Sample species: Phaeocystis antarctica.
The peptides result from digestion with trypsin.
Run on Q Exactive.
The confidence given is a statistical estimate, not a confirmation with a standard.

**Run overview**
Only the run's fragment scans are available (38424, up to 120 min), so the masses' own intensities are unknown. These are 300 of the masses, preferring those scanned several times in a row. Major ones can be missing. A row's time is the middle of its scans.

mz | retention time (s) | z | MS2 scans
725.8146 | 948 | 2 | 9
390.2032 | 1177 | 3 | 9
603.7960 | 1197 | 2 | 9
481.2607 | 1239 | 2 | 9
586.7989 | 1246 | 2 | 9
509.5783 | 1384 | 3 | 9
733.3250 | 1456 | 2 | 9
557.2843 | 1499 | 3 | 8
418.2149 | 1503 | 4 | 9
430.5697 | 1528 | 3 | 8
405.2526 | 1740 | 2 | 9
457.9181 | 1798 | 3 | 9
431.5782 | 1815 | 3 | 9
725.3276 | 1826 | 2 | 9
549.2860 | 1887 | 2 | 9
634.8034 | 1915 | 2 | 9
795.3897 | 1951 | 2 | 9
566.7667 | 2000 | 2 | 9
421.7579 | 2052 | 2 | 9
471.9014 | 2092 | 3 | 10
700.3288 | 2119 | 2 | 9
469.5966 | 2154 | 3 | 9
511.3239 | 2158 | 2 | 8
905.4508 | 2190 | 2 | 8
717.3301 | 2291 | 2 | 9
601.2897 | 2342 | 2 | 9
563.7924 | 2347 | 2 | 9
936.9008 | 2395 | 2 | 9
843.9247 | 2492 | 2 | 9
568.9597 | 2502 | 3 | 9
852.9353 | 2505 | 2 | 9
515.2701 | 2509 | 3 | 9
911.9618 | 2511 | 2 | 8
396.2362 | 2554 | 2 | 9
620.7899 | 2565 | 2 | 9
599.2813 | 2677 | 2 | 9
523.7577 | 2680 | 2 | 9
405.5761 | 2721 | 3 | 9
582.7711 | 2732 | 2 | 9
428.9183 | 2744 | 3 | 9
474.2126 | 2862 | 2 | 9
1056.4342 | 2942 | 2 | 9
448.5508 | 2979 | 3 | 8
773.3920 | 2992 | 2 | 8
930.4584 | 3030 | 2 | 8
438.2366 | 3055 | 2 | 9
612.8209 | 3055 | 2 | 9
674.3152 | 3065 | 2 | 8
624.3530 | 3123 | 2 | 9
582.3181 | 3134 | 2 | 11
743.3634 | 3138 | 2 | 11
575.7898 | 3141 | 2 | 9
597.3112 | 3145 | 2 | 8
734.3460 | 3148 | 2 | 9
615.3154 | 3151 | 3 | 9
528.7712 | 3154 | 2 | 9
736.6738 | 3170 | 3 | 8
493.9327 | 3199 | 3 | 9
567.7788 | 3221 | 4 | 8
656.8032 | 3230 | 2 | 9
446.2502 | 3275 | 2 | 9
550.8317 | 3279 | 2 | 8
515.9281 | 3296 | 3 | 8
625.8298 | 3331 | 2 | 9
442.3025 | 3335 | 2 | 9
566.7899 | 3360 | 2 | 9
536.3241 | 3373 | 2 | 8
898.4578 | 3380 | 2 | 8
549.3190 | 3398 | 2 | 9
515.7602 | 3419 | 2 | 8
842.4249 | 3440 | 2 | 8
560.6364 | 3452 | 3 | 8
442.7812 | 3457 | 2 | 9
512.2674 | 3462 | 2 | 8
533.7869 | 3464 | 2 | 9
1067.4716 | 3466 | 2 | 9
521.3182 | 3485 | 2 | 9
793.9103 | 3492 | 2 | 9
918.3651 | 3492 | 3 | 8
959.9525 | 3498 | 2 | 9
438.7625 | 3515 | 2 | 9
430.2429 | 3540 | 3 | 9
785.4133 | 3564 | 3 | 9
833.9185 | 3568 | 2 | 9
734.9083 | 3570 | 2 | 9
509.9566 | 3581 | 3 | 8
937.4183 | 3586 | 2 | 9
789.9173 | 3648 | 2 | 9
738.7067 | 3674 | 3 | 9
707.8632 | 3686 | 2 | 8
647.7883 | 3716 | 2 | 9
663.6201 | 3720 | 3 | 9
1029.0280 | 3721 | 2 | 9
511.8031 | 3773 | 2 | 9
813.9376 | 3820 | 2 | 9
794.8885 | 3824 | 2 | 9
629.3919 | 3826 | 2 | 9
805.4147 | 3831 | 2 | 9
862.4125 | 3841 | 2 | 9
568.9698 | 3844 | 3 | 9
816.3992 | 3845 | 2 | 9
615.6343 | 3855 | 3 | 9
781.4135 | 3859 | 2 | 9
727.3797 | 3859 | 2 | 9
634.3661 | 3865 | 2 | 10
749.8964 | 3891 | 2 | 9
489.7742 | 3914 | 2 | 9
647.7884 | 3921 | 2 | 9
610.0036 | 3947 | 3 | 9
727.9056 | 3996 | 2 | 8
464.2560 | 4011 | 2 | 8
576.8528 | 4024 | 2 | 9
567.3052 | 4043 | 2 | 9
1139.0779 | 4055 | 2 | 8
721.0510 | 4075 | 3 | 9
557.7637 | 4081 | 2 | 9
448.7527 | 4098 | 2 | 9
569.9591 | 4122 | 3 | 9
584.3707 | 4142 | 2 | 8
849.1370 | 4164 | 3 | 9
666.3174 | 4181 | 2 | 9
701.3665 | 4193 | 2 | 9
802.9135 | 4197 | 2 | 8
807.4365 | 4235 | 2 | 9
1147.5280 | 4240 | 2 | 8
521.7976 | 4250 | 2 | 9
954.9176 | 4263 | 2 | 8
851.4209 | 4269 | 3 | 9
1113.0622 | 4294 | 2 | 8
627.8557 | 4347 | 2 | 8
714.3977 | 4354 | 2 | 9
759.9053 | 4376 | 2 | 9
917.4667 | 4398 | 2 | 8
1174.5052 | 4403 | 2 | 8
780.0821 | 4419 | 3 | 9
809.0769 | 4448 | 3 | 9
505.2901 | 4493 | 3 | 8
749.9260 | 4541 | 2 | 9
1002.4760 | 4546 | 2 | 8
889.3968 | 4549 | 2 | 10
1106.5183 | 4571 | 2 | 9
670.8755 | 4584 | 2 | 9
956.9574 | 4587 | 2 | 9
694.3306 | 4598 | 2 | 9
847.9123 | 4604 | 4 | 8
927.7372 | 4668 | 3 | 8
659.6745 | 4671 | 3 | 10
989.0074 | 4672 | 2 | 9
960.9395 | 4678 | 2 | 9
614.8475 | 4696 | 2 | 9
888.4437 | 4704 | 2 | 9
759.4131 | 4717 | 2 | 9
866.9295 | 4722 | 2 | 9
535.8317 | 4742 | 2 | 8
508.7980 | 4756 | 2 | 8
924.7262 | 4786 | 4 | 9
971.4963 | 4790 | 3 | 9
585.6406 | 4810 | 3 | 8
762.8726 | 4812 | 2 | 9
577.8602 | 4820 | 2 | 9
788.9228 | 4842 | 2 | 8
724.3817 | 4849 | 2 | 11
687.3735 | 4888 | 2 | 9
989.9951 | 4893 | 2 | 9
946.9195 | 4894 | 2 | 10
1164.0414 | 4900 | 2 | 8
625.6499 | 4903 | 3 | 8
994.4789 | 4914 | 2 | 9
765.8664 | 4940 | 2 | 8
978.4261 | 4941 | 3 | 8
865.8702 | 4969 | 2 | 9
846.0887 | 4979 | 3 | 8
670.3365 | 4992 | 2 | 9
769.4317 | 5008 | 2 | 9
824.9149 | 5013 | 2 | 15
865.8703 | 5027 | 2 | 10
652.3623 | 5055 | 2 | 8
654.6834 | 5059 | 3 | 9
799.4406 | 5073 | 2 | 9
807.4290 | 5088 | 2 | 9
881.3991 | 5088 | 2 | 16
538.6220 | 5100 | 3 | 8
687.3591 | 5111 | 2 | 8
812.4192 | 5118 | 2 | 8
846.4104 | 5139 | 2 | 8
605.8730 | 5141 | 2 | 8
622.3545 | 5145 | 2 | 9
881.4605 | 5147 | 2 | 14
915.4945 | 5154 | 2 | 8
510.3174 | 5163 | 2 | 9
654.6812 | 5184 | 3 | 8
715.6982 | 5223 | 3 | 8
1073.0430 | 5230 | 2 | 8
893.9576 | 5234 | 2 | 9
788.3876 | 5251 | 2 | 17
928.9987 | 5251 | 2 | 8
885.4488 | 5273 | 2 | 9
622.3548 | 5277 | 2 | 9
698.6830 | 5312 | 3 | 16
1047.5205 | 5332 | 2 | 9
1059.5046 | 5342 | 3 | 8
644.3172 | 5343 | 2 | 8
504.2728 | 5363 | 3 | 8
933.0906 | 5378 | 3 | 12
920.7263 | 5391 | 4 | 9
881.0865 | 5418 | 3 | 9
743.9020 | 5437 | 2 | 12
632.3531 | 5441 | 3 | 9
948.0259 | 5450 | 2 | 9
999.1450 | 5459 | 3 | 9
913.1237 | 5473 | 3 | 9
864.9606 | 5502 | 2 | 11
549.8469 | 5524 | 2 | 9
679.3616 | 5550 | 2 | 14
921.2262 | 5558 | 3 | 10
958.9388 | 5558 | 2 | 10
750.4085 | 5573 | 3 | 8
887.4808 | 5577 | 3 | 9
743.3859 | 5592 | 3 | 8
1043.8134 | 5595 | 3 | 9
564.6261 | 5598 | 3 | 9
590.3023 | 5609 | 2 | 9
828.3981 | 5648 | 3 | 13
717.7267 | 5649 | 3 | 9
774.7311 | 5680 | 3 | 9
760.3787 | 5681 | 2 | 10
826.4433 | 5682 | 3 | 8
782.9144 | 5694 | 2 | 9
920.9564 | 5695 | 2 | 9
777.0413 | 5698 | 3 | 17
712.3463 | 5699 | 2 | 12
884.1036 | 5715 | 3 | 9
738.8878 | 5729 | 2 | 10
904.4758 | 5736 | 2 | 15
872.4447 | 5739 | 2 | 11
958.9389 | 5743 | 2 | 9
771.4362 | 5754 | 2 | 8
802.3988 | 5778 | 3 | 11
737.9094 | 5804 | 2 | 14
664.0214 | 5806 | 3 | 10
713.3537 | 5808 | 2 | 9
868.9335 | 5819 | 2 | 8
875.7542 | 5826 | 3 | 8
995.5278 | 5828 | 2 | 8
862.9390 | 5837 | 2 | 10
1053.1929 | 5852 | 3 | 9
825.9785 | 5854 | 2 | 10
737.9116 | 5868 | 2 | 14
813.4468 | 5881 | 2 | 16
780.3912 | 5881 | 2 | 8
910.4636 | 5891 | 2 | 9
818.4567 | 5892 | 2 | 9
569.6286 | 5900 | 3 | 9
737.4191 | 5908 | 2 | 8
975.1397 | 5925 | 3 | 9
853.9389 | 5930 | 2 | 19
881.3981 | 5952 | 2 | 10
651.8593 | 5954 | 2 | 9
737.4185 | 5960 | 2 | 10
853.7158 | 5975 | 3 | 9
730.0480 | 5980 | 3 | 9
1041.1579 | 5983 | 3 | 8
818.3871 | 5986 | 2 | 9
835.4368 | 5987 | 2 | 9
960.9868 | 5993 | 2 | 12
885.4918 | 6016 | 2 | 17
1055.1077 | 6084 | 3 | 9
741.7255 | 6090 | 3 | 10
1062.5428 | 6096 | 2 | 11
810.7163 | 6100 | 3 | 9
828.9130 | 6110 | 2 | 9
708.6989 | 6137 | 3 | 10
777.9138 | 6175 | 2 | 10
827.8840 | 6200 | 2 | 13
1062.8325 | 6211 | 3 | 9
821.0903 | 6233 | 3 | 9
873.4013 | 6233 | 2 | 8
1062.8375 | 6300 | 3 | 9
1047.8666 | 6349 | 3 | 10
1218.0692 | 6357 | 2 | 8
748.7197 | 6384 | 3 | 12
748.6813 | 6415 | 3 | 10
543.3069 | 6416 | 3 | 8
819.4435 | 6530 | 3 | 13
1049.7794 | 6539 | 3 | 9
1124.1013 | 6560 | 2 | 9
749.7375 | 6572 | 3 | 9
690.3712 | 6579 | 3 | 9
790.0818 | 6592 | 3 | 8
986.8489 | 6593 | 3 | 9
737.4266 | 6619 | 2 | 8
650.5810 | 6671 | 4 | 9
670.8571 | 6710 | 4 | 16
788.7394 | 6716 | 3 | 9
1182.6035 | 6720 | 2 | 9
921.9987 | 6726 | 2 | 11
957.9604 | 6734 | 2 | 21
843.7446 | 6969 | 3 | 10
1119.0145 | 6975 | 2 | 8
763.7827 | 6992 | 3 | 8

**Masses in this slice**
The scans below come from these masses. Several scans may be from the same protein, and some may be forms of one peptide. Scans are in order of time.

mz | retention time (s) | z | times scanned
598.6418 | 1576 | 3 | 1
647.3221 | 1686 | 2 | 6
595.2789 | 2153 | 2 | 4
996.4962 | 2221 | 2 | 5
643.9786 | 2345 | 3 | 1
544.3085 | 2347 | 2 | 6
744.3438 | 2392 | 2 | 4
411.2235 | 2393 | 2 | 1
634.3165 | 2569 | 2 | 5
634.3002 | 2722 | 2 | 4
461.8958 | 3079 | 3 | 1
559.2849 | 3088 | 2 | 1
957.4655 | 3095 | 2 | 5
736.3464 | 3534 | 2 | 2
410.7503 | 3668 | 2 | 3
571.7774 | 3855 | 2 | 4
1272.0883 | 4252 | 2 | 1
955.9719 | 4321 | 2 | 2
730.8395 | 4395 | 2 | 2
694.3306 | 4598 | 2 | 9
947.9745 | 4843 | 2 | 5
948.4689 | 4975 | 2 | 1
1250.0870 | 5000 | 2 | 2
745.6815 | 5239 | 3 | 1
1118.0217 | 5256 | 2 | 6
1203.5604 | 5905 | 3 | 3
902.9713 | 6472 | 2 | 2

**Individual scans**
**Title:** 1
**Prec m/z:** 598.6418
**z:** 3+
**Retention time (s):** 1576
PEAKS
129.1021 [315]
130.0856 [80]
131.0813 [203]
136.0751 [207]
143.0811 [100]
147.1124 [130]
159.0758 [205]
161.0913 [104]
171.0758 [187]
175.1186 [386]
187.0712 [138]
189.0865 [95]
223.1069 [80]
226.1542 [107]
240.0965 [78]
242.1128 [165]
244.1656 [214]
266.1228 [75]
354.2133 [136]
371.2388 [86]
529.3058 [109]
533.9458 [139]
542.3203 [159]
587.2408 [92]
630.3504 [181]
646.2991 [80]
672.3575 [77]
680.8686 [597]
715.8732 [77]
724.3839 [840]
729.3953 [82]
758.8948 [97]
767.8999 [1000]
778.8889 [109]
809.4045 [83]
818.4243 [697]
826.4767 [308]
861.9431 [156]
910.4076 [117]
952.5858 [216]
Best candidate: ASTSSYNTRPVTSAPVR
Posterior probability: 99%
Peaks accounted for:
131.0813: a2
136.0751: Y immonium
159.0758: b2
161.0913: internal-ST-CO
171.0758: internal-ST-H2O
175.1186: y1
189.0865: internal-ST
242.1128: b3-H2O
354.2133: y3-NH3
371.2388: y3
529.3058: y5
542.3203: y10^2
630.3504: y6
672.3575: y12-NH3^2
680.8686: y12^2
715.8732: y13-NH3^2
724.3839: y13^2
758.8948: y14-H2O^2
767.8999: y14^2
818.4243: y15^2
826.4767: y8
861.9431: y16^2

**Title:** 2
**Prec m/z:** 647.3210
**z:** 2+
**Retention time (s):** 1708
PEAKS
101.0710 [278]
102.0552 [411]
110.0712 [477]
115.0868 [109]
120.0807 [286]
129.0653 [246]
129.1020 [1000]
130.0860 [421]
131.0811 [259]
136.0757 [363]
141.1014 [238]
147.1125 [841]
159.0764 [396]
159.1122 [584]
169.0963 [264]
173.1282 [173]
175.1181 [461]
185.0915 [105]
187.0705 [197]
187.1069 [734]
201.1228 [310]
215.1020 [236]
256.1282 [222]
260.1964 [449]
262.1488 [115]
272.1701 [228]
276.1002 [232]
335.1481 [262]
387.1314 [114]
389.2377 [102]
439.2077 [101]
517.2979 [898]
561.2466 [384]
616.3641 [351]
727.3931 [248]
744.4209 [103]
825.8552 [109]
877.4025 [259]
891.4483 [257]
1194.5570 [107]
Best candidate: VSSEM[Oxidation]QVGAEIK
Posterior probability: 99%
Peaks accounted for:
101.0710: Q immonium
102.0552: E immonium
129.0653: internal-GA
129.1020: y1-H2O
130.0860: y1-NH3
147.1125: y1
159.1122: a2
169.0963: b2-H2O
187.1069: b2
256.1282: b3-H2O
260.1964: y2
276.1002: internal-M[Oxidation]Q
389.2377: y3
517.2979: y5
616.3641: y6
727.3931: y7-NH3
744.4209: y7
891.4483: y8
1194.5570: y11

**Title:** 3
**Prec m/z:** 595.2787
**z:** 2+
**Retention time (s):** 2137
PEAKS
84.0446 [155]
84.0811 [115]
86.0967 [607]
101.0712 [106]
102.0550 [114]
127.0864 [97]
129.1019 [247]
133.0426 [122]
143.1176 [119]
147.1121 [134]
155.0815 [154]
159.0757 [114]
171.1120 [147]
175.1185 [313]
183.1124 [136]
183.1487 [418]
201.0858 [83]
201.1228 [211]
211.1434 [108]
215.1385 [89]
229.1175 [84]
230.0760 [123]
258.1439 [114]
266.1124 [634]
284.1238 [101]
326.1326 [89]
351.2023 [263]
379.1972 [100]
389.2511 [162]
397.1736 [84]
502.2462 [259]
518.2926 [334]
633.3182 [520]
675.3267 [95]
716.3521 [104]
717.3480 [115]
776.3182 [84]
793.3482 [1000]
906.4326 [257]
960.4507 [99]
Best candidate: EGPLC[Carbamidomethyl]DETLR
Posterior probability: 99%
Peaks accounted for:
84.0446: E-H2O immonium
86.0967: L/I immonium
102.0550: a1
127.0864: internal-GP-CO
133.0426: C(cam) immonium
155.0815: internal-GP
159.0757: a2
175.1185: y1
183.1487: internal-PL-CO
211.1434: internal-PL
215.1385: internal-TL
266.1124: b3-H2O
284.1238: b3
379.1972: b4-H2O
389.2511: y3
397.1736: y6^2
502.2462: y8^2
518.2926: y4
633.3182: y5
776.3182: y6-NH3
793.3482: y6
906.4326: y7

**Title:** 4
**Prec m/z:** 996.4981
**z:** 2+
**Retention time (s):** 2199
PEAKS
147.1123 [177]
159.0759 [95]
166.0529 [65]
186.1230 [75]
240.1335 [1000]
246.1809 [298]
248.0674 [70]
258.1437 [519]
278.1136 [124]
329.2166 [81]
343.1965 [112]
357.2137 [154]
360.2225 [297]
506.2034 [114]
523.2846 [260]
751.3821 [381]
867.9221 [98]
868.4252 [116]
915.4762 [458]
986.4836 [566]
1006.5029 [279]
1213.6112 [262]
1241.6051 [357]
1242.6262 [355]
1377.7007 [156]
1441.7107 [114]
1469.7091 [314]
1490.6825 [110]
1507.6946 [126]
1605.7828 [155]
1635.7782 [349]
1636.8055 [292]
Best candidate: GTVVEETNRPGTPMYNVK
Posterior probability: 99%
Peaks accounted for:
147.1123: y1
159.0759: b2
240.1335: b3-H2O
246.1809: y2
258.1437: b3
278.1136: internal-YN
329.2166: a4
343.1965: y3-NH3
357.2137: b4
360.2225: y3
506.2034: internal-PMYN
523.2846: y4
751.3821: y6
867.9221: y15^2
868.4252: y15^2 isotope
986.4836: b9
1006.5029: y9
1213.6112: a12
1241.6051: b12
1377.7007: y12
1441.7107: a14
1469.7091: b14
1635.7782: y14

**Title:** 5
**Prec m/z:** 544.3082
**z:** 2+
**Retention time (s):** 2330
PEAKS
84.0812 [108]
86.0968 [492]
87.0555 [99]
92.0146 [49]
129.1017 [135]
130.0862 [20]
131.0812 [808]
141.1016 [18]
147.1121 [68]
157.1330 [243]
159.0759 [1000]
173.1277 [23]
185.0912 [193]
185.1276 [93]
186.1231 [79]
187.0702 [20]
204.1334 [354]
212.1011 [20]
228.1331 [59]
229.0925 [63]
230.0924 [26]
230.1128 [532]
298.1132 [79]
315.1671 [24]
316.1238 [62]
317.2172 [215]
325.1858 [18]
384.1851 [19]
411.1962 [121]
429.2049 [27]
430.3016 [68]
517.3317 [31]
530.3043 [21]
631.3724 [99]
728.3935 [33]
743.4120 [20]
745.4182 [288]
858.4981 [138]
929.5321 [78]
Best candidate: SAAE[Methyl]KGAAAVAK
Posterior probability: 20%
Alternatives: SAAEK[Methyl]GAAAVAK (prob. 20%)
Same sequence; the site is what is uncertain.
Peaks accounted for (top candidate):
84.0812: K-NH3 immonium
129.1017: y1-H2O
130.0862: y1-NH3
131.0812: a2
147.1121: y1
159.0759: b2
186.1231: internal-KG
212.1011: b3-H2O
230.1128: b3
315.1671: b7^2
317.2172: y3
858.4981: y9
929.5321: y10

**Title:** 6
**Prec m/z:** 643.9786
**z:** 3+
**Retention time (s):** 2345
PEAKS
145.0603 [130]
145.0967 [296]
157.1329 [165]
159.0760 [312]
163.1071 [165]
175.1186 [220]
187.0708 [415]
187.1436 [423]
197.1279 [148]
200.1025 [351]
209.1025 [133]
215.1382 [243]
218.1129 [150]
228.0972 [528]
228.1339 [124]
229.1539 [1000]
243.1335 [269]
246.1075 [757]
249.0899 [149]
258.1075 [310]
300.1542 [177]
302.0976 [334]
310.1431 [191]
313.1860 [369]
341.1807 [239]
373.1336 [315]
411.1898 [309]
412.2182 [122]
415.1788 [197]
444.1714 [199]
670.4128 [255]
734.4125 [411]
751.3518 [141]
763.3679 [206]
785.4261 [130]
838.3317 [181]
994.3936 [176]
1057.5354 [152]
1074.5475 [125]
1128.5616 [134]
Best candidate: SGTLADADAADAHPIITM[Dioxidation]K
Posterior probability: 40%
Peaks accounted for:
145.0603: b2
218.1129: a3
228.0972: b3-H2O
246.1075: b3
258.1075: internal-ADA
300.1542: internal-LAD
302.0976: internal-DAD
310.1431: y2
341.1807: b4-H2O
373.1336: internal-ADAD
411.1898: y3
412.2182: b5-H2O
734.4125: y6
1057.5354: y9
1128.5616: y10

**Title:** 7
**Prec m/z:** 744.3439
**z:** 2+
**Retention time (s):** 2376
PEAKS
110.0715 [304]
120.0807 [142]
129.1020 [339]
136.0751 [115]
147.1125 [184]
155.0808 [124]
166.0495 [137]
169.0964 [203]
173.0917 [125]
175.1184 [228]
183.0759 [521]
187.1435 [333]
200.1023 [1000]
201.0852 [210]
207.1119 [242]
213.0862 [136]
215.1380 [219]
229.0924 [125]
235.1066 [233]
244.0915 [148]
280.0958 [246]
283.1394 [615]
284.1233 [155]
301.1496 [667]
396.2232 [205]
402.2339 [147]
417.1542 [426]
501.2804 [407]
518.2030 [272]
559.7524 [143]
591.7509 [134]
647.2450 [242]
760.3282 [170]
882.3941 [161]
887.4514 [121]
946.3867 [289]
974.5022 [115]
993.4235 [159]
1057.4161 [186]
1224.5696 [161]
Best candidate: AQTLQDAIETHM[Oxidation]N
Posterior probability: 99%
Peaks accounted for:
110.0715: H immonium
183.0759: b2-NH3
187.1435: internal-TL-CO
200.1023: b2
215.1380: internal-TL
244.0915: internal-QD
280.0958: y2
283.1394: b3-H2O
284.1233: b3-NH3
301.1496: b3
396.2232: b4-H2O
417.1542: y3
518.2030: y4
647.2450: y5
760.3282: y6
882.3941: y8-CH4SO
946.3867: y8
1057.4161: y9-NH3

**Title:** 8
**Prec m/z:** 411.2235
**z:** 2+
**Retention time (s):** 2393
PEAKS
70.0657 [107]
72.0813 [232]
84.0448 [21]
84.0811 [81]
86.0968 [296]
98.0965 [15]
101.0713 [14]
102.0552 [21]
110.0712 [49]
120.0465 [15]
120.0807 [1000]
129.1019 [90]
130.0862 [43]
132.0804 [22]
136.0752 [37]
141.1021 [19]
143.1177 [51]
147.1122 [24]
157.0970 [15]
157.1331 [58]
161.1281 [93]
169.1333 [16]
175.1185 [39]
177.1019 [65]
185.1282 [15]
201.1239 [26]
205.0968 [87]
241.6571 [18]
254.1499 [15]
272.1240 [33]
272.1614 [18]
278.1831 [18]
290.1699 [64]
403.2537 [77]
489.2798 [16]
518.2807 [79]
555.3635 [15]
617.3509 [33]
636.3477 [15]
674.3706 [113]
Best candidate: FGVDIE[Methyl]K
Posterior probability: 90%
Peaks accounted for:
72.0813: V immonium
84.0811: K-NH3 immonium
86.0968: L/I immonium
120.0807: F immonium
129.1019: y1-H2O
130.0862: y1-NH3
147.1122: y1
157.0970: internal-GV
177.1019: a2
205.0968: b2
272.1240: internal-GVD
272.1614: y2-H2O
290.1699: y2
403.2537: y3
518.2807: y4
617.3509: y5
674.3706: y6

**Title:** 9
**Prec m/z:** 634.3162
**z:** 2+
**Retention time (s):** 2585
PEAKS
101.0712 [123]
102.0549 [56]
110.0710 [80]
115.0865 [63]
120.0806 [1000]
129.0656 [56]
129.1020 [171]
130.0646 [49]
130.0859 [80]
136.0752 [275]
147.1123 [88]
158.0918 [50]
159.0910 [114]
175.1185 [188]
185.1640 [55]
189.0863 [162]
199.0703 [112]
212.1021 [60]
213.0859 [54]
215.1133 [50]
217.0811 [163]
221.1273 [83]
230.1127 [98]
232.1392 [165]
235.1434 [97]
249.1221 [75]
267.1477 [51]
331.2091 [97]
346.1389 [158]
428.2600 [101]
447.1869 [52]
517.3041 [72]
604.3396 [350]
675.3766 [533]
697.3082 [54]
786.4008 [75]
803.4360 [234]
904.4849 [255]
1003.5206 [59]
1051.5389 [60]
Best candidate: DTFTQASSVVGR
Posterior probability: 99%
Peaks accounted for:
101.0712: Q immonium
120.0806: F immonium
158.0918: y1-NH3
175.1185: y1
189.0863: a2
199.0703: b2-H2O
212.1021: internal-TQ-H2O
215.1133: y2-NH3
217.0811: b2
221.1273: internal-TF-CO
230.1127: internal-TQ
232.1392: y2
249.1221: internal-TF
331.2091: y3
346.1389: b3-H2O
447.1869: b4-H2O
517.3041: y5
604.3396: y6
675.3766: y7
786.4008: y8-NH3
803.4360: y8
904.4849: y9
1051.5389: y10

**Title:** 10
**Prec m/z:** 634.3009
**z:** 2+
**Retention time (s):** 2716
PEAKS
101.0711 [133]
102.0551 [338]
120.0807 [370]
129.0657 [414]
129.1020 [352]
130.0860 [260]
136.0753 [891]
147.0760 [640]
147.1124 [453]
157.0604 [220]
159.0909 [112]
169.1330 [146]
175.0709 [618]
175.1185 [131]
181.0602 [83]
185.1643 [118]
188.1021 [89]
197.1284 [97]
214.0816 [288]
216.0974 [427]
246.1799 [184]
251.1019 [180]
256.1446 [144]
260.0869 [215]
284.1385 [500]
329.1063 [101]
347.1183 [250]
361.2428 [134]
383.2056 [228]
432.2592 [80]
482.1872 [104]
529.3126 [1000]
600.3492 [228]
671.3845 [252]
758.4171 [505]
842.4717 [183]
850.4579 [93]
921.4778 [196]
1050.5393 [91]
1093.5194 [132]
Best candidate: SSGDYSAAPWVK
Posterior probability: 99%
Peaks accounted for:
129.1020: y1-H2O
130.0860: y1-NH3
136.0753: Y immonium
147.0760: a2
147.1124: y1
157.0604: b2-H2O
159.0909: W immonium
175.0709: b2
214.0816: b3-H2O
246.1799: y2
251.1019: internal-YS
256.1446: internal-PW-CO
260.0869: internal-SGD
284.1385: internal-PW
329.1063: b4-H2O
347.1183: b4
383.2056: internal-PWV
432.2592: y3
529.3126: y4
600.3492: y5
671.3845: y6
758.4171: y7
921.4778: y8
1093.5194: y10

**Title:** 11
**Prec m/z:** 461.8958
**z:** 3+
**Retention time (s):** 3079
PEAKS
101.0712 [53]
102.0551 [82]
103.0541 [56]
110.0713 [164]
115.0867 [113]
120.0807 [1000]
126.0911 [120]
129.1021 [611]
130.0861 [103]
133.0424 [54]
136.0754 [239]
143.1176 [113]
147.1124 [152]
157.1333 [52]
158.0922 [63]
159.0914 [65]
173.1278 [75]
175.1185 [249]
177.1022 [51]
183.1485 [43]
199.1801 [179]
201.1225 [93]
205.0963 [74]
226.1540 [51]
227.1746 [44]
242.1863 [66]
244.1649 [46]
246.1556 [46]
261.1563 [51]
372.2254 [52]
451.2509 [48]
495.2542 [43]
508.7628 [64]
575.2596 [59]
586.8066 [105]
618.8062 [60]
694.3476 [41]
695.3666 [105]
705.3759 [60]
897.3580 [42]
Best candidate: no peptide assigned

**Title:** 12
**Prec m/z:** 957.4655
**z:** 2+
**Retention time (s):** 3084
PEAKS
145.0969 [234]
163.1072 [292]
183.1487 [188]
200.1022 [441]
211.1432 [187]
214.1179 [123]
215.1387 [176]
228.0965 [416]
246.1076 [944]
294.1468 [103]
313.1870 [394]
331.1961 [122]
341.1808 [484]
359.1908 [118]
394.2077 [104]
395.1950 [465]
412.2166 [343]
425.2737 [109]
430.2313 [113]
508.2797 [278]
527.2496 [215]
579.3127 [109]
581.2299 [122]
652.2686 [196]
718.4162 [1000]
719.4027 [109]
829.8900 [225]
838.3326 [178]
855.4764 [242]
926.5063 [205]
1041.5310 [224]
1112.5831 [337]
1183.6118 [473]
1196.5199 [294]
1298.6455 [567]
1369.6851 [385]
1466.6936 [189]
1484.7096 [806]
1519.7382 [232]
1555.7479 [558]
Best candidate: SGTLADADAADAHPIITM[Oxidation]K
Posterior probability: 99%
Peaks accounted for:
183.1487: internal-PI-CO
211.1432: internal-PI
215.1387: internal-TL
228.0965: b3-H2O
246.1076: b3
294.1468: y2
331.1961: a4
341.1808: b4-H2O
359.1908: b4
395.1950: y3
412.2166: b5-H2O
425.2737: internal-PIIT
430.2313: b5
508.2797: y4
527.2496: b6-H2O
718.4162: y6
855.4764: y7
926.5063: y8
1041.5310: y9
1112.5831: y10
1183.6118: y11
1196.5199: b13
1298.6455: y12
1369.6851: y13
1466.6936: y14-H2O
1484.7096: y14
1519.7382: b16
1555.7479: y15

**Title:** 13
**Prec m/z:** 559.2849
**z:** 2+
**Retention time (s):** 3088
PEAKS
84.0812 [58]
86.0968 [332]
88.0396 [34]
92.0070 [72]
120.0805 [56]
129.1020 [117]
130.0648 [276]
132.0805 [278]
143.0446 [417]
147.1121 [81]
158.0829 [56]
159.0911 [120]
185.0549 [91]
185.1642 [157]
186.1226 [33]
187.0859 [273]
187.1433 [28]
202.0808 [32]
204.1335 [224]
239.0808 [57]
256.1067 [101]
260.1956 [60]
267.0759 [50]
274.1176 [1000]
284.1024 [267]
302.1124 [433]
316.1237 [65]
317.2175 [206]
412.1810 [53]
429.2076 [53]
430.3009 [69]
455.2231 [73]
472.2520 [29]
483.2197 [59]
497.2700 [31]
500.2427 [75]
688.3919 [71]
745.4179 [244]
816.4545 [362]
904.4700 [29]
Best candidate: DWAGGSNILGK
Posterior probability: 99%
Peaks accounted for:
84.0812: K-NH3 immonium
86.0968: L/I immonium
88.0396: a1
129.1020: y1-H2O
147.1121: y1
159.0911: W immonium
186.1226: y2-H2O
202.0808: internal-SN
204.1335: y2
274.1176: a2
284.1024: b2-H2O
302.1124: b2
316.1237: internal-GGSN
317.2175: y3
430.3009: y4
688.3919: y7
745.4179: y8
816.4545: y9

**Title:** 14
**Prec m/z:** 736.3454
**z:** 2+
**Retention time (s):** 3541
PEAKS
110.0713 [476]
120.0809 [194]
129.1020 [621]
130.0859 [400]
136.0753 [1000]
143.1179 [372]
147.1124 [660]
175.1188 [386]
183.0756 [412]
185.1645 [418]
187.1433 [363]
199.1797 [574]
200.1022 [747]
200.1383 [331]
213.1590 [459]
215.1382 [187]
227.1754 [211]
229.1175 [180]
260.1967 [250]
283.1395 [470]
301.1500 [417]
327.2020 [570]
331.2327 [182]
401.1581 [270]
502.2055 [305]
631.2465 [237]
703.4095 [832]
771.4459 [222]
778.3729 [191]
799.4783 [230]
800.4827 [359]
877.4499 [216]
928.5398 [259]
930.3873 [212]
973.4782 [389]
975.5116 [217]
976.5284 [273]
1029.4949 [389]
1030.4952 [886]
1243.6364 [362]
Compared with scan 7, the neutral mass is about 16.00 Da lighter. Recurring here: that scan's b2 and b3. Shifted by that mass: that scan's y3 to 401.1581, y4 to 502.2055, y5 to 631.2465, y8 to 930.3873.
Best candidate: AQTLQDAIETHMN
Posterior probability: 99%
Peaks accounted for:
110.0713: H immonium
183.0756: b2-NH3
200.1022: b2
283.1395: b3-H2O
301.1500: b3
401.1581: y3
502.2055: y4
631.2465: y5
930.3873: y8

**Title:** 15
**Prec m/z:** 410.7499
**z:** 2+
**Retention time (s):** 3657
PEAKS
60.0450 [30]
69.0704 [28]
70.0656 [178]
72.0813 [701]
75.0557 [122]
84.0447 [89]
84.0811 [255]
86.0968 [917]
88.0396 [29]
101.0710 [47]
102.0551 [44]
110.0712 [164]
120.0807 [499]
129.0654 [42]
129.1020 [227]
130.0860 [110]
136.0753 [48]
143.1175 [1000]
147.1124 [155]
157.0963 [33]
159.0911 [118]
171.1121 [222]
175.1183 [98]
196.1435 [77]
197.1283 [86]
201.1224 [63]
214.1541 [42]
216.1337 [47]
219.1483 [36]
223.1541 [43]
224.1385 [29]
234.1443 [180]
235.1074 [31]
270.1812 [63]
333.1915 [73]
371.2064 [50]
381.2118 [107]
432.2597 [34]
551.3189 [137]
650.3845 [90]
Best candidate: GIVGLFSK
Posterior probability: 99%
Peaks accounted for:
60.0450: S immonium
72.0813: V immonium
84.0811: K-NH3 immonium
86.0968: L/I immonium
120.0807: F immonium
129.1020: y1-H2O
130.0860: y1-NH3
143.1175: a2
147.1124: y1
157.0963: internal-VG
171.1121: b2
216.1337: y2-H2O
234.1443: y2
235.1074: internal-FS
270.1812: b3
381.2118: y3
551.3189: y5
650.3845: y6

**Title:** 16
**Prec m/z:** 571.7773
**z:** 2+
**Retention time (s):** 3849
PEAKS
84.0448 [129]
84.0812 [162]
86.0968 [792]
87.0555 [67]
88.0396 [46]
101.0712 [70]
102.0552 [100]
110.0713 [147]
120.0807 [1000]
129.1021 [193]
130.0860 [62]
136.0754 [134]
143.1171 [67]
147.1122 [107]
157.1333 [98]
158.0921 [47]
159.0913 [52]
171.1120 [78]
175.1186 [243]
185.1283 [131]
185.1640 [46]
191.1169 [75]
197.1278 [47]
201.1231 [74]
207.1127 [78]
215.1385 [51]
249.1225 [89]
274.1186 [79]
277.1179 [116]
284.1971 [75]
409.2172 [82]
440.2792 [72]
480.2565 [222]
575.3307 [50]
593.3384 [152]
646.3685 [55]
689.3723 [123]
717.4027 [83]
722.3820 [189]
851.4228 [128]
Best candidate: GSFEEIASFR
Posterior probability: 99%
Peaks accounted for:
84.0448: E-H2O immonium
86.0968: L/I immonium
102.0552: E immonium
120.0807: F immonium
157.1333: internal-IA-CO
158.0921: y1-NH3
175.1186: y1
185.1283: internal-IA
249.1225: internal-FE-CO
274.1186: b3-H2O
277.1179: internal-FE
409.2172: y3
480.2565: y4
575.3307: y5-H2O
593.3384: y5
722.3820: y6
851.4228: y7

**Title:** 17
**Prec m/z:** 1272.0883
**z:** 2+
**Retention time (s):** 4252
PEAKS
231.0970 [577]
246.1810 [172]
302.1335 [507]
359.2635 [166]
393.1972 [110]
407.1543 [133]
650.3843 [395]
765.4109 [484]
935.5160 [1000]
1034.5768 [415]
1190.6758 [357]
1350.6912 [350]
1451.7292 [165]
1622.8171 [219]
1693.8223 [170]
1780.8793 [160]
Best candidate: TEAVDSC[Carbamidomethyl]SAGNTC[Carbamidomethyl]GVVGIDQYIVK
Posterior probability: 99%
Peaks accounted for:
231.0970: b2
246.1810: y2
302.1335: b3
359.2635: y3
407.1543: internal-DQY
650.3843: y5
765.4109: y6
935.5160: y8
1034.5768: y9
1190.6758: y11
1350.6912: y12
1622.8171: y15
1780.8793: y17

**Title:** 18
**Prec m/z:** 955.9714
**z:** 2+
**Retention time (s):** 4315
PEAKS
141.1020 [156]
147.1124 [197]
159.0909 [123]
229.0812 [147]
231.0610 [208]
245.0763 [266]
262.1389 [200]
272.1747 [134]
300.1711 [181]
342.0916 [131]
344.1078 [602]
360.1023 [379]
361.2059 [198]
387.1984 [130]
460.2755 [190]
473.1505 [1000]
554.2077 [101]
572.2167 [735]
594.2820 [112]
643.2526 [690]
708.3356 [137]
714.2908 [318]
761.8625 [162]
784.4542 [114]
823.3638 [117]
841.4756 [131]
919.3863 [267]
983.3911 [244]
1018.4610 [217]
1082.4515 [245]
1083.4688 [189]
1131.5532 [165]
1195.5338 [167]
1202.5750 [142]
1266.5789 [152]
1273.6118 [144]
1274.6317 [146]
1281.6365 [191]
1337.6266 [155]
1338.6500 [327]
Best candidate: IWAW[Oxidation]GPDNNGPNIVVDK
Posterior probability: 40%
Alternatives: IW[Oxidation]AWGPDNNGPNIVVDK (prob. 15%)
Same sequence; the site is what is uncertain.
Peaks accounted for (top candidate):
147.1124: y1
159.0909: W immonium
262.1389: y2
272.1747: a2
300.1711: b2
361.2059: y3
460.2755: y4
761.8625: y14-H2O^2
784.4542: y7
841.4756: y8
1281.6365: y12
1338.6500: y13

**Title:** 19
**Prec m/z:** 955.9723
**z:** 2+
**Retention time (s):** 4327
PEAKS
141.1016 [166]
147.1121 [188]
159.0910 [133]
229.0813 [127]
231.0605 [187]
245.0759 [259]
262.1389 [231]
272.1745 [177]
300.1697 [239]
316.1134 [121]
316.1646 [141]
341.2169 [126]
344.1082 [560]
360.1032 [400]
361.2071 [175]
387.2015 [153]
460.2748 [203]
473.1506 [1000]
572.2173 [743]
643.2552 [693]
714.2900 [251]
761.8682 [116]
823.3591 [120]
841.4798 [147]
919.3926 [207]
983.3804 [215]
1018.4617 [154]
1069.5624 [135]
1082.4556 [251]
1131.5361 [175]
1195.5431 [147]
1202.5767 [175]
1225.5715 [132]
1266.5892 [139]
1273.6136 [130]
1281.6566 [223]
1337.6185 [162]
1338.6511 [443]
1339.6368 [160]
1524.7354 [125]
Best candidate: IW[Oxidation]AWGPDNNGPNIVVDK
Posterior probability: 70%
Peaks accounted for:
147.1121: y1
159.0910: W immonium
262.1389: y2
316.1646: b2
361.2071: y3
387.2015: b3
460.2748: y4
841.4798: y8
1069.5624: y10
1338.6511: y13
1524.7354: y14

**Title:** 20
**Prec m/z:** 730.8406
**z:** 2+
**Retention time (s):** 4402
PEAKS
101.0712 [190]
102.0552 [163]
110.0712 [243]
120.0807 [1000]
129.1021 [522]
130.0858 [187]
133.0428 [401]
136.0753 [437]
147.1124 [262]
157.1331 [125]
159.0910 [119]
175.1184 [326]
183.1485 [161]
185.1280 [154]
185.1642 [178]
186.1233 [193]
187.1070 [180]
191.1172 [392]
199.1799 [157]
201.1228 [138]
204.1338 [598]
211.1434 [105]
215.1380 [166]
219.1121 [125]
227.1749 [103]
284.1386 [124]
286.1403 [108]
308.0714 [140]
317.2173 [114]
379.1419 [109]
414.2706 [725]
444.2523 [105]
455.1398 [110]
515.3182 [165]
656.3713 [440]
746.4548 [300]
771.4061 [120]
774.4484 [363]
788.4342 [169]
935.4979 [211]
Best candidate: AFC[Carbamidomethyl]M[Oxidation]FC[Carbamidomethyl]LTPIGK
Posterior probability: 99%
Peaks accounted for:
120.0807: F immonium
129.1021: y1-H2O
130.0858: y1-NH3
133.0428: C(cam) immonium
147.1124: y1
183.1485: internal-PI-CO
186.1233: y2-H2O
187.1070: y2-NH3
191.1172: a2
204.1338: y2
211.1434: internal-PI
215.1380: internal-LT
219.1121: b2
308.0714: internal-C[Carbamidomethyl]M[Oxidation]
317.2173: y3
379.1419: b3
414.2706: y4
455.1398: internal-FC[Carbamidomethyl]M[Oxidation]
515.3182: y5
771.4061: y7-NH3
788.4342: y7
935.4979: y8

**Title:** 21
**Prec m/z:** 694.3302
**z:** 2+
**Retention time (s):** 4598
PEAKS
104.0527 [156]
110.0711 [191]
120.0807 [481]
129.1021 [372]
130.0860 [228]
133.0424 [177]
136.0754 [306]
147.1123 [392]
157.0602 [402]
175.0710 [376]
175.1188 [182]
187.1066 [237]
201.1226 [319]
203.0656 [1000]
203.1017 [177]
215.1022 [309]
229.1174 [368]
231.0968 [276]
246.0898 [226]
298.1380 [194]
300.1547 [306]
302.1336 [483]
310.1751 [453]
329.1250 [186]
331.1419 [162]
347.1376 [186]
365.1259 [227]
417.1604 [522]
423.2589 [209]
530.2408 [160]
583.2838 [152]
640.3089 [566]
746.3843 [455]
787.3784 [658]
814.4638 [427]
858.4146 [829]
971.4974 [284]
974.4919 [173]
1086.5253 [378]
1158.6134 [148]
Best candidate: SDVDLAFGC[Carbamidomethyl]LYK
Posterior probability: 99%
Peaks accounted for:
120.0807: F immonium
129.1021: y1-H2O
130.0860: y1-NH3
133.0424: C(cam) immonium
136.0754: Y immonium
147.1123: y1
175.0710: a2
187.1066: internal-DV-CO
201.1226: internal-DL-CO
203.0656: b2
215.1022: internal-DV
229.1174: internal-DL
300.1547: internal-DLA
302.1336: b3
310.1751: y2
331.1419: internal-GC[Carbamidomethyl]L
365.1259: internal-FGC[Carbamidomethyl]
417.1604: b4
423.2589: y3
530.2408: b5
583.2838: y4
640.3089: y5
787.3784: y6
858.4146: y7
971.4974: y8
1086.5253: y9

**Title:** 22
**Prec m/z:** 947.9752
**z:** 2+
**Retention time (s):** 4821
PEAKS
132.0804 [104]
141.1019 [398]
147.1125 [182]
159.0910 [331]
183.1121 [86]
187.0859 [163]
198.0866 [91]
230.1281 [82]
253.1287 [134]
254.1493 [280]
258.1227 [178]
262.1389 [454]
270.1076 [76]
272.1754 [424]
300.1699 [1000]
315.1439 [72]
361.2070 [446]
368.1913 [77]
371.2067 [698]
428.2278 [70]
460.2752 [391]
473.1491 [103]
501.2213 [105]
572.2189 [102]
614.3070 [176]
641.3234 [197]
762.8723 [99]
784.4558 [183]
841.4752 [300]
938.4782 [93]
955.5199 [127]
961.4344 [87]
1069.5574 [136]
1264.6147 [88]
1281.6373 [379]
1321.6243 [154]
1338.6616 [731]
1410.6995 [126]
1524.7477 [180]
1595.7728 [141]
Best candidate: IWAWGPDNNGPNIVVDK
Posterior probability: 99%
Peaks accounted for:
147.1125: y1
159.0910: W immonium
230.1281: internal-WA-CO
258.1227: internal-WA
262.1389: y2
270.1076: internal-GPD
272.1754: a2
300.1699: b2
315.1439: internal-AWG
361.2070: y3
371.2067: b3
460.2752: y4
501.2213: internal-WAWG
614.3070: b5
641.3234: y12^2
762.8723: y14^2
784.4558: y7
841.4752: y8
955.5199: y9
1069.5574: y10
1264.6147: y12-NH3
1281.6373: y12
1321.6243: y13-NH3
1338.6616: y13
1524.7477: y14
1595.7728: y15

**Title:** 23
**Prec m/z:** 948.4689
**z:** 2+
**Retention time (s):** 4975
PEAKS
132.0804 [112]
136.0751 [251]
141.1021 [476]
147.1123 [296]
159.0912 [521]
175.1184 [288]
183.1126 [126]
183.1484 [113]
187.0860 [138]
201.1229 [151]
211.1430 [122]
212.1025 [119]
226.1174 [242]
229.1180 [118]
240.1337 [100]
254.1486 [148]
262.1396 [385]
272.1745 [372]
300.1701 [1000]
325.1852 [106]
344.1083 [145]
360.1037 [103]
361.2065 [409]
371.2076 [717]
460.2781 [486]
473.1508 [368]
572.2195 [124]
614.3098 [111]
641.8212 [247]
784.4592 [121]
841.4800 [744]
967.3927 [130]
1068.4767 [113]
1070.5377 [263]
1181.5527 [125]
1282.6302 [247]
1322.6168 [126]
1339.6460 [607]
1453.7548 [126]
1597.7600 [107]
Against scan 22, the neutral mass is about 0.99 Da heavier. Recurring here: that scan's b3, b5, y1, y2, y3, y4, y7 and y8. Shifted by that mass, divided by the ion's charge: scan 22's y10 to 1070.5377, y12 to 1282.6302, y12^2 to 641.8212, y13 to 1339.6460.
Best candidate: IWAWGPDNN[Deamidated]GPNIVVDK
Posterior probability: 90%
Alternatives: IWAWGPDN[Deamidated]NGPNIVVDK (prob. 5%)
Same sequence; the site is what is uncertain.
Peaks accounted for (top candidate):
147.1123: y1
159.0912: W immonium
212.1025: internal-PN
262.1396: y2
272.1745: a2
300.1701: b2
325.1852: internal-PNI
361.2065: y3
371.2076: b3
460.2781: y4
614.3098: b5
641.8212: y12^2
784.4592: y7
841.4800: y8
1070.5377: y10
1282.6302: y12
1322.6168: y13-NH3
1339.6460: y13

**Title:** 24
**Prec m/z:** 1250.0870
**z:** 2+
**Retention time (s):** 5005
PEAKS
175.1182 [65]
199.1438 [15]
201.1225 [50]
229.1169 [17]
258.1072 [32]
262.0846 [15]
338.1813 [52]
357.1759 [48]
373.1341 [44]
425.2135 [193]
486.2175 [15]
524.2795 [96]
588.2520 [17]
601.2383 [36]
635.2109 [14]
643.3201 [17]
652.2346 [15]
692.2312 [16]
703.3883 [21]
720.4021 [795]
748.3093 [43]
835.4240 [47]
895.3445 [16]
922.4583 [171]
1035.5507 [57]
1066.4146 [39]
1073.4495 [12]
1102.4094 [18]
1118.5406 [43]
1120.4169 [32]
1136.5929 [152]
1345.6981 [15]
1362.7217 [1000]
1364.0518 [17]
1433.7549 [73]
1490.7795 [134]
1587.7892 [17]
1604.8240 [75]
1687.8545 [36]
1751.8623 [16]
Best candidate: DLQEDFM[Oxidation]NGAP[Oxidation]ITISDPVVSYR
Posterior probability: 75%
Peaks accounted for:
175.1182: y1
199.1438: internal-VV
201.1225: a2
229.1169: b2
258.1072: internal-QE
262.0846: internal-M[Oxidation]N
338.1813: y2
357.1759: b3
373.1341: internal-QED
425.2135: y3
486.2175: b4
524.2795: y4
601.2383: b5
720.4021: y6
748.3093: b6
835.4240: y7
895.3445: b7
922.4583: y8
1035.5507: y9
1066.4146: b9
1073.4495: b10-CH4SO
1120.4169: b10-NH3
1136.5929: y10
1345.6981: y12-NH3
1362.7217: y12
1433.7549: y13
1490.7795: y14
1587.7892: y15-NH3
1604.8240: y15
1687.8545: y16-CH4SO
1751.8623: y16

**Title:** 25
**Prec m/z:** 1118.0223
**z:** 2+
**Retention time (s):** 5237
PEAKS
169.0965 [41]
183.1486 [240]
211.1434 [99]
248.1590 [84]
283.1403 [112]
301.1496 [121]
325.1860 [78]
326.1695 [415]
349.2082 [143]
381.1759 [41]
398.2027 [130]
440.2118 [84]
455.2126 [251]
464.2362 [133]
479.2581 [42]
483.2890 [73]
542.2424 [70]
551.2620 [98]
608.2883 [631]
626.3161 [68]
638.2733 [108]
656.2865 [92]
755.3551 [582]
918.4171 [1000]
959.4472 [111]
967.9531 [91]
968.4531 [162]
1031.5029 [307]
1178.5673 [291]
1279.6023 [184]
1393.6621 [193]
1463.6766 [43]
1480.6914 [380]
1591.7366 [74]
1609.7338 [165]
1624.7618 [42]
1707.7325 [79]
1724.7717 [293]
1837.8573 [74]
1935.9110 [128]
Best candidate: VSNPLDESNTFIYFGSDTTK
Posterior probability: 99%
Peaks accounted for:
169.0965: b2-H2O
183.1486: internal-PL-CO
211.1434: internal-PL
248.1590: y2
283.1403: b3-H2O
301.1496: b3
325.1860: internal-NPL
326.1695: internal-PLD
349.2082: y3
381.1759: b4-NH3
398.2027: b4
440.2118: internal-NPLD
455.2126: internal-PLDE
464.2362: y4
542.2424: internal-PLDES
551.2620: y5
608.2883: y6
626.3161: b6
656.2865: internal-PLDESN
755.3551: b7
918.4171: y8
959.4472: y17-NH3^2
967.9531: y17^2
968.4531: y17^2 isotope
1031.5029: y9
1178.5673: y10
1393.6621: y12
1463.6766: b13-NH3
1480.6914: b13
1591.7366: y14-H2O
1609.7338: y14
1707.7325: y15-NH3
1724.7717: y15
1837.8573: y16

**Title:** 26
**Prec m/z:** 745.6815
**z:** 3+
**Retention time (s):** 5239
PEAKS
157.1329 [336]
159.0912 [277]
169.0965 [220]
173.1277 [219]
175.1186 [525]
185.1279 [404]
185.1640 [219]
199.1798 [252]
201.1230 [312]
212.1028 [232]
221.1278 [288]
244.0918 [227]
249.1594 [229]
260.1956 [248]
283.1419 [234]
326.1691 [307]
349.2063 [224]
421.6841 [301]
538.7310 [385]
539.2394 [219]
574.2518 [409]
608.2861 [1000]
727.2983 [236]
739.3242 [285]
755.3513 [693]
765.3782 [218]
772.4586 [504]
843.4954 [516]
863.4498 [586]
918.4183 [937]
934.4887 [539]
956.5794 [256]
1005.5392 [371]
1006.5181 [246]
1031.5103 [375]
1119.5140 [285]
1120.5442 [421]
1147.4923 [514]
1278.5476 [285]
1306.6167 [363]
The same neutral mass as scan 25, in a different charge state and at about the same time. Shared peaks include scan 25's b7, y3, y6, y8 and y9.
Best candidate: VSNPLDESNTFIYFGSDTTK
Posterior probability: 90%
Peaks accounted for:
169.0965: b2-H2O
283.1419: b3-H2O
326.1691: internal-PLD
349.2063: y3
608.2861: y6
755.3513: b7
918.4183: y8
1031.5103: y9

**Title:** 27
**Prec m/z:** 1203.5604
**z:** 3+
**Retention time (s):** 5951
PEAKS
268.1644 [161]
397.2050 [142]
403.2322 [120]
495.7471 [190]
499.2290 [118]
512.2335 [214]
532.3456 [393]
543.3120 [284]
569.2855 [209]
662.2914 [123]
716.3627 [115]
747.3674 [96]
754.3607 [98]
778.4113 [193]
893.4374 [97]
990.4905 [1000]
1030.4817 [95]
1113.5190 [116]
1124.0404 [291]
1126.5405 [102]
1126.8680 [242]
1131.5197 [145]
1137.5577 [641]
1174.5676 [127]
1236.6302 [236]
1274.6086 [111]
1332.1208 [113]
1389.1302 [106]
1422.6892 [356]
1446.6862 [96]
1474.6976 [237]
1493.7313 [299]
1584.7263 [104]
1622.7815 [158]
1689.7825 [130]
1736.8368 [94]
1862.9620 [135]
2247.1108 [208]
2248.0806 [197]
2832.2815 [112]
Best candidate: AC[Carbamidomethyl]PLGYGIDDAQTPLADDIEAGEVFPDM[Oxidation]DQK[Trimethyl]AK
Posterior probability: 35%
Peaks accounted for:
268.1644: internal-PLG
397.2050: internal-PLAD
495.7471: y8^2
499.2290: b5
512.2335: internal-PLADD
569.2855: y9^2
662.2914: b6
747.3674: y13^2
778.4113: y6
893.4374: y7
990.4905: y8
1124.0404: y20^2
1126.5405: y31^3
1126.8680: y31^3 isotope
1137.5577: y9
1174.5676: y21^2
1236.6302: y10
1389.1302: y25^2
1422.6892: y12
1493.7313: y13
1622.7815: y14
2247.1108: y20

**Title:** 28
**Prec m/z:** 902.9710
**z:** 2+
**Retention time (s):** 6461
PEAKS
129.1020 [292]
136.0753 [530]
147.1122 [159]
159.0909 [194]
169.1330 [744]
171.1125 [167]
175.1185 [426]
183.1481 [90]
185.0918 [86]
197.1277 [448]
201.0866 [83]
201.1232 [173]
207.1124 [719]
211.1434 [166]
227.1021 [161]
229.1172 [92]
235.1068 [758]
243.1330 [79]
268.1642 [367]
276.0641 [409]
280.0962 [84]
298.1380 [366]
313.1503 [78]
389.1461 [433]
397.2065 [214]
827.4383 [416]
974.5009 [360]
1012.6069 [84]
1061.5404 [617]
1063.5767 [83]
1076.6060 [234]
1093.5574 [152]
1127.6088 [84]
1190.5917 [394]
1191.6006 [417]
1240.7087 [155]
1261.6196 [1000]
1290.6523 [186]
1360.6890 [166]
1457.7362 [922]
Best candidate: AYLPVAESFGFTSFLR
Posterior probability: 90%
Peaks accounted for:
136.0753: Y immonium
169.1330: internal-PV-CO
171.1125: internal-VA
175.1185: y1
183.1481: internal-LP-CO
197.1277: internal-PV
201.0866: internal-AE
207.1124: a2
211.1434: internal-LP
235.1068: b2
268.1642: internal-PVA
397.2065: internal-PVAE
827.4383: y7
974.5009: y8
1061.5404: y9
1190.5917: y10
1191.6006: y10 isotope
1261.6196: y11
1360.6890: y12
1457.7362: y13

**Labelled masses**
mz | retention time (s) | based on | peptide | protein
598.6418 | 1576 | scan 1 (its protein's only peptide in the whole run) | ASTSSYNTRPVTSAPVR | Tudor-knot domain-containing protein (A0A7S0I6H7) (rests on one peptide)
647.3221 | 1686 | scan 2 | VSSEM[Oxidation]QVGAEIK | Mitochondrial outer membrane protein porin (A0A7S0HNL0)
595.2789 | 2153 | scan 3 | EGPLC[Carbamidomethyl]DETLR | Tr-type G domain-containing protein (A0A7S0E0A0)
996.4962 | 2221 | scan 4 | GTVVEETNRPGTPMYNVK | Tr-type G domain-containing protein (A0A7S0E0A0)
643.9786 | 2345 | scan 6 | SGTLADADAADAHPIITM[Dioxidation]K (only a guess) | Tr-type G domain-containing protein (A0A7S0E0A0), if the peptide is right
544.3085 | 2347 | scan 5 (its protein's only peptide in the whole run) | SAAE[Methyl]KGAAAVAK (only a guess) | Tudor-knot domain-containing protein (A0A7S0I6H7), if the peptide is right (rests on one peptide)
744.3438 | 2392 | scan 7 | AQTLQDAIETHM[Oxidation]N | Thioredoxin domain-containing protein (A0A7S0HKB6)
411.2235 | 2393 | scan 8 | FGVDIE[Methyl]K | Tr-type G domain-containing protein (A0A7S0E0A0)
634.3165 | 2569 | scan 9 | DTFTQASSVVGR | VCBS repeat-containing protein (A0A7S0EZN5)
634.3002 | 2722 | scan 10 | SSGDYSAAPWVK | VCBS repeat-containing protein (A0A7S0EZN5)
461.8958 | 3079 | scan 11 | no label | -
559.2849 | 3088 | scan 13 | DWAGGSNILGK | Mitochondrial outer membrane protein porin (A0A7S0HNL0)
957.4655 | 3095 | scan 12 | SGTLADADAADAHPIITM[Oxidation]K | Tr-type G domain-containing protein (A0A7S0E0A0)
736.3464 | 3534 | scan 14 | AQTLQDAIETHMN | Thioredoxin domain-containing protein (A0A7S0HKB6)
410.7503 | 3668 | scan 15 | GIVGLFSK | ADP/ATP translocase (A0A7S0HHP4)
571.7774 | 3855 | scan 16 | GSFEEIASFR | Ras-like protein (A0A7S0HL94)
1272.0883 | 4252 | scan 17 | TEAVDSC[Carbamidomethyl]SAGNTC[Carbamidomethyl]GVVGIDQYIVK | Tr-type G domain-containing protein (A0A7S0E0A0)
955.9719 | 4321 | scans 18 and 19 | IW[Oxidation]AWGPDNNGPNIVVDK (uncertain) | Tr-type G domain-containing protein (A0A7S0E0A0), if the peptide is right
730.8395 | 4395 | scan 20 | AFC[Carbamidomethyl]M[Oxidation]FC[Carbamidomethyl]LTPIGK | Tr-type G domain-containing protein (A0A7S0E0A0)
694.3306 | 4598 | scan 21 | SDVDLAFGC[Carbamidomethyl]LYK | Mitochondrial outer membrane protein porin (A0A7S0HNL0)
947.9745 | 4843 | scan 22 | IWAWGPDNNGPNIVVDK | Tr-type G domain-containing protein (A0A7S0E0A0)
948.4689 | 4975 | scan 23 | IWAWGPDNN[Deamidated]GPNIVVDK (site uncertain) | Tr-type G domain-containing protein (A0A7S0E0A0)
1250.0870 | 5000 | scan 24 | DLQEDFM[Oxidation]NGAP[Oxidation]ITISDPVVSYR (uncertain) | Tr-type G domain-containing protein (A0A7S0E0A0), if the peptide is right
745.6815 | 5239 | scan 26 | VSNPLDESNTFIYFGSDTTK | VCBS repeat-containing protein (A0A7S0EZN5)
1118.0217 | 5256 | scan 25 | VSNPLDESNTFIYFGSDTTK | VCBS repeat-containing protein (A0A7S0EZN5)
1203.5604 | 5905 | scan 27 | AC[Carbamidomethyl]PLGYGIDDAQTPLADDIEAGEVFPDM[Oxidation]DQK[Trimethyl]AK (only a guess) | Tr-type G domain-containing protein (A0A7S0E0A0), if the peptide is right
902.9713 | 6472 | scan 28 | AYLPVAESFGFTSFLR | Tr-type G domain-containing protein (A0A7S0E0A0)

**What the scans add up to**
- Scans 2, 13 and 21: 3 peptides of Mitochondrial outer membrane protein porin (PANT1444_LOCUS14266, A0A7S0HNL0). These scans cover residues 36-46, 221-232 and 238-249 of its 306 residues.
- Scans 3, 4, 8, 12, 17, 20, 22, 23 and 28: 8 peptides of Tr-type G domain-containing protein (PANT1444_LOCUS1157, A0A7S0E0A0). These scans cover residues 231-237, 270-281, 440-482, 641-657, 681-690 and 760-793 of its 849 residues. Scans 6, 18, 19, 24 and 27 may belong here too.
- Scans 9, 10, 25 and 26: 3 peptides of VCBS repeat-containing protein (PANT1444_LOCUS15376, A0A7S0EZN5). These scans cover residues 153-184 and 227-238 of its 376 residues.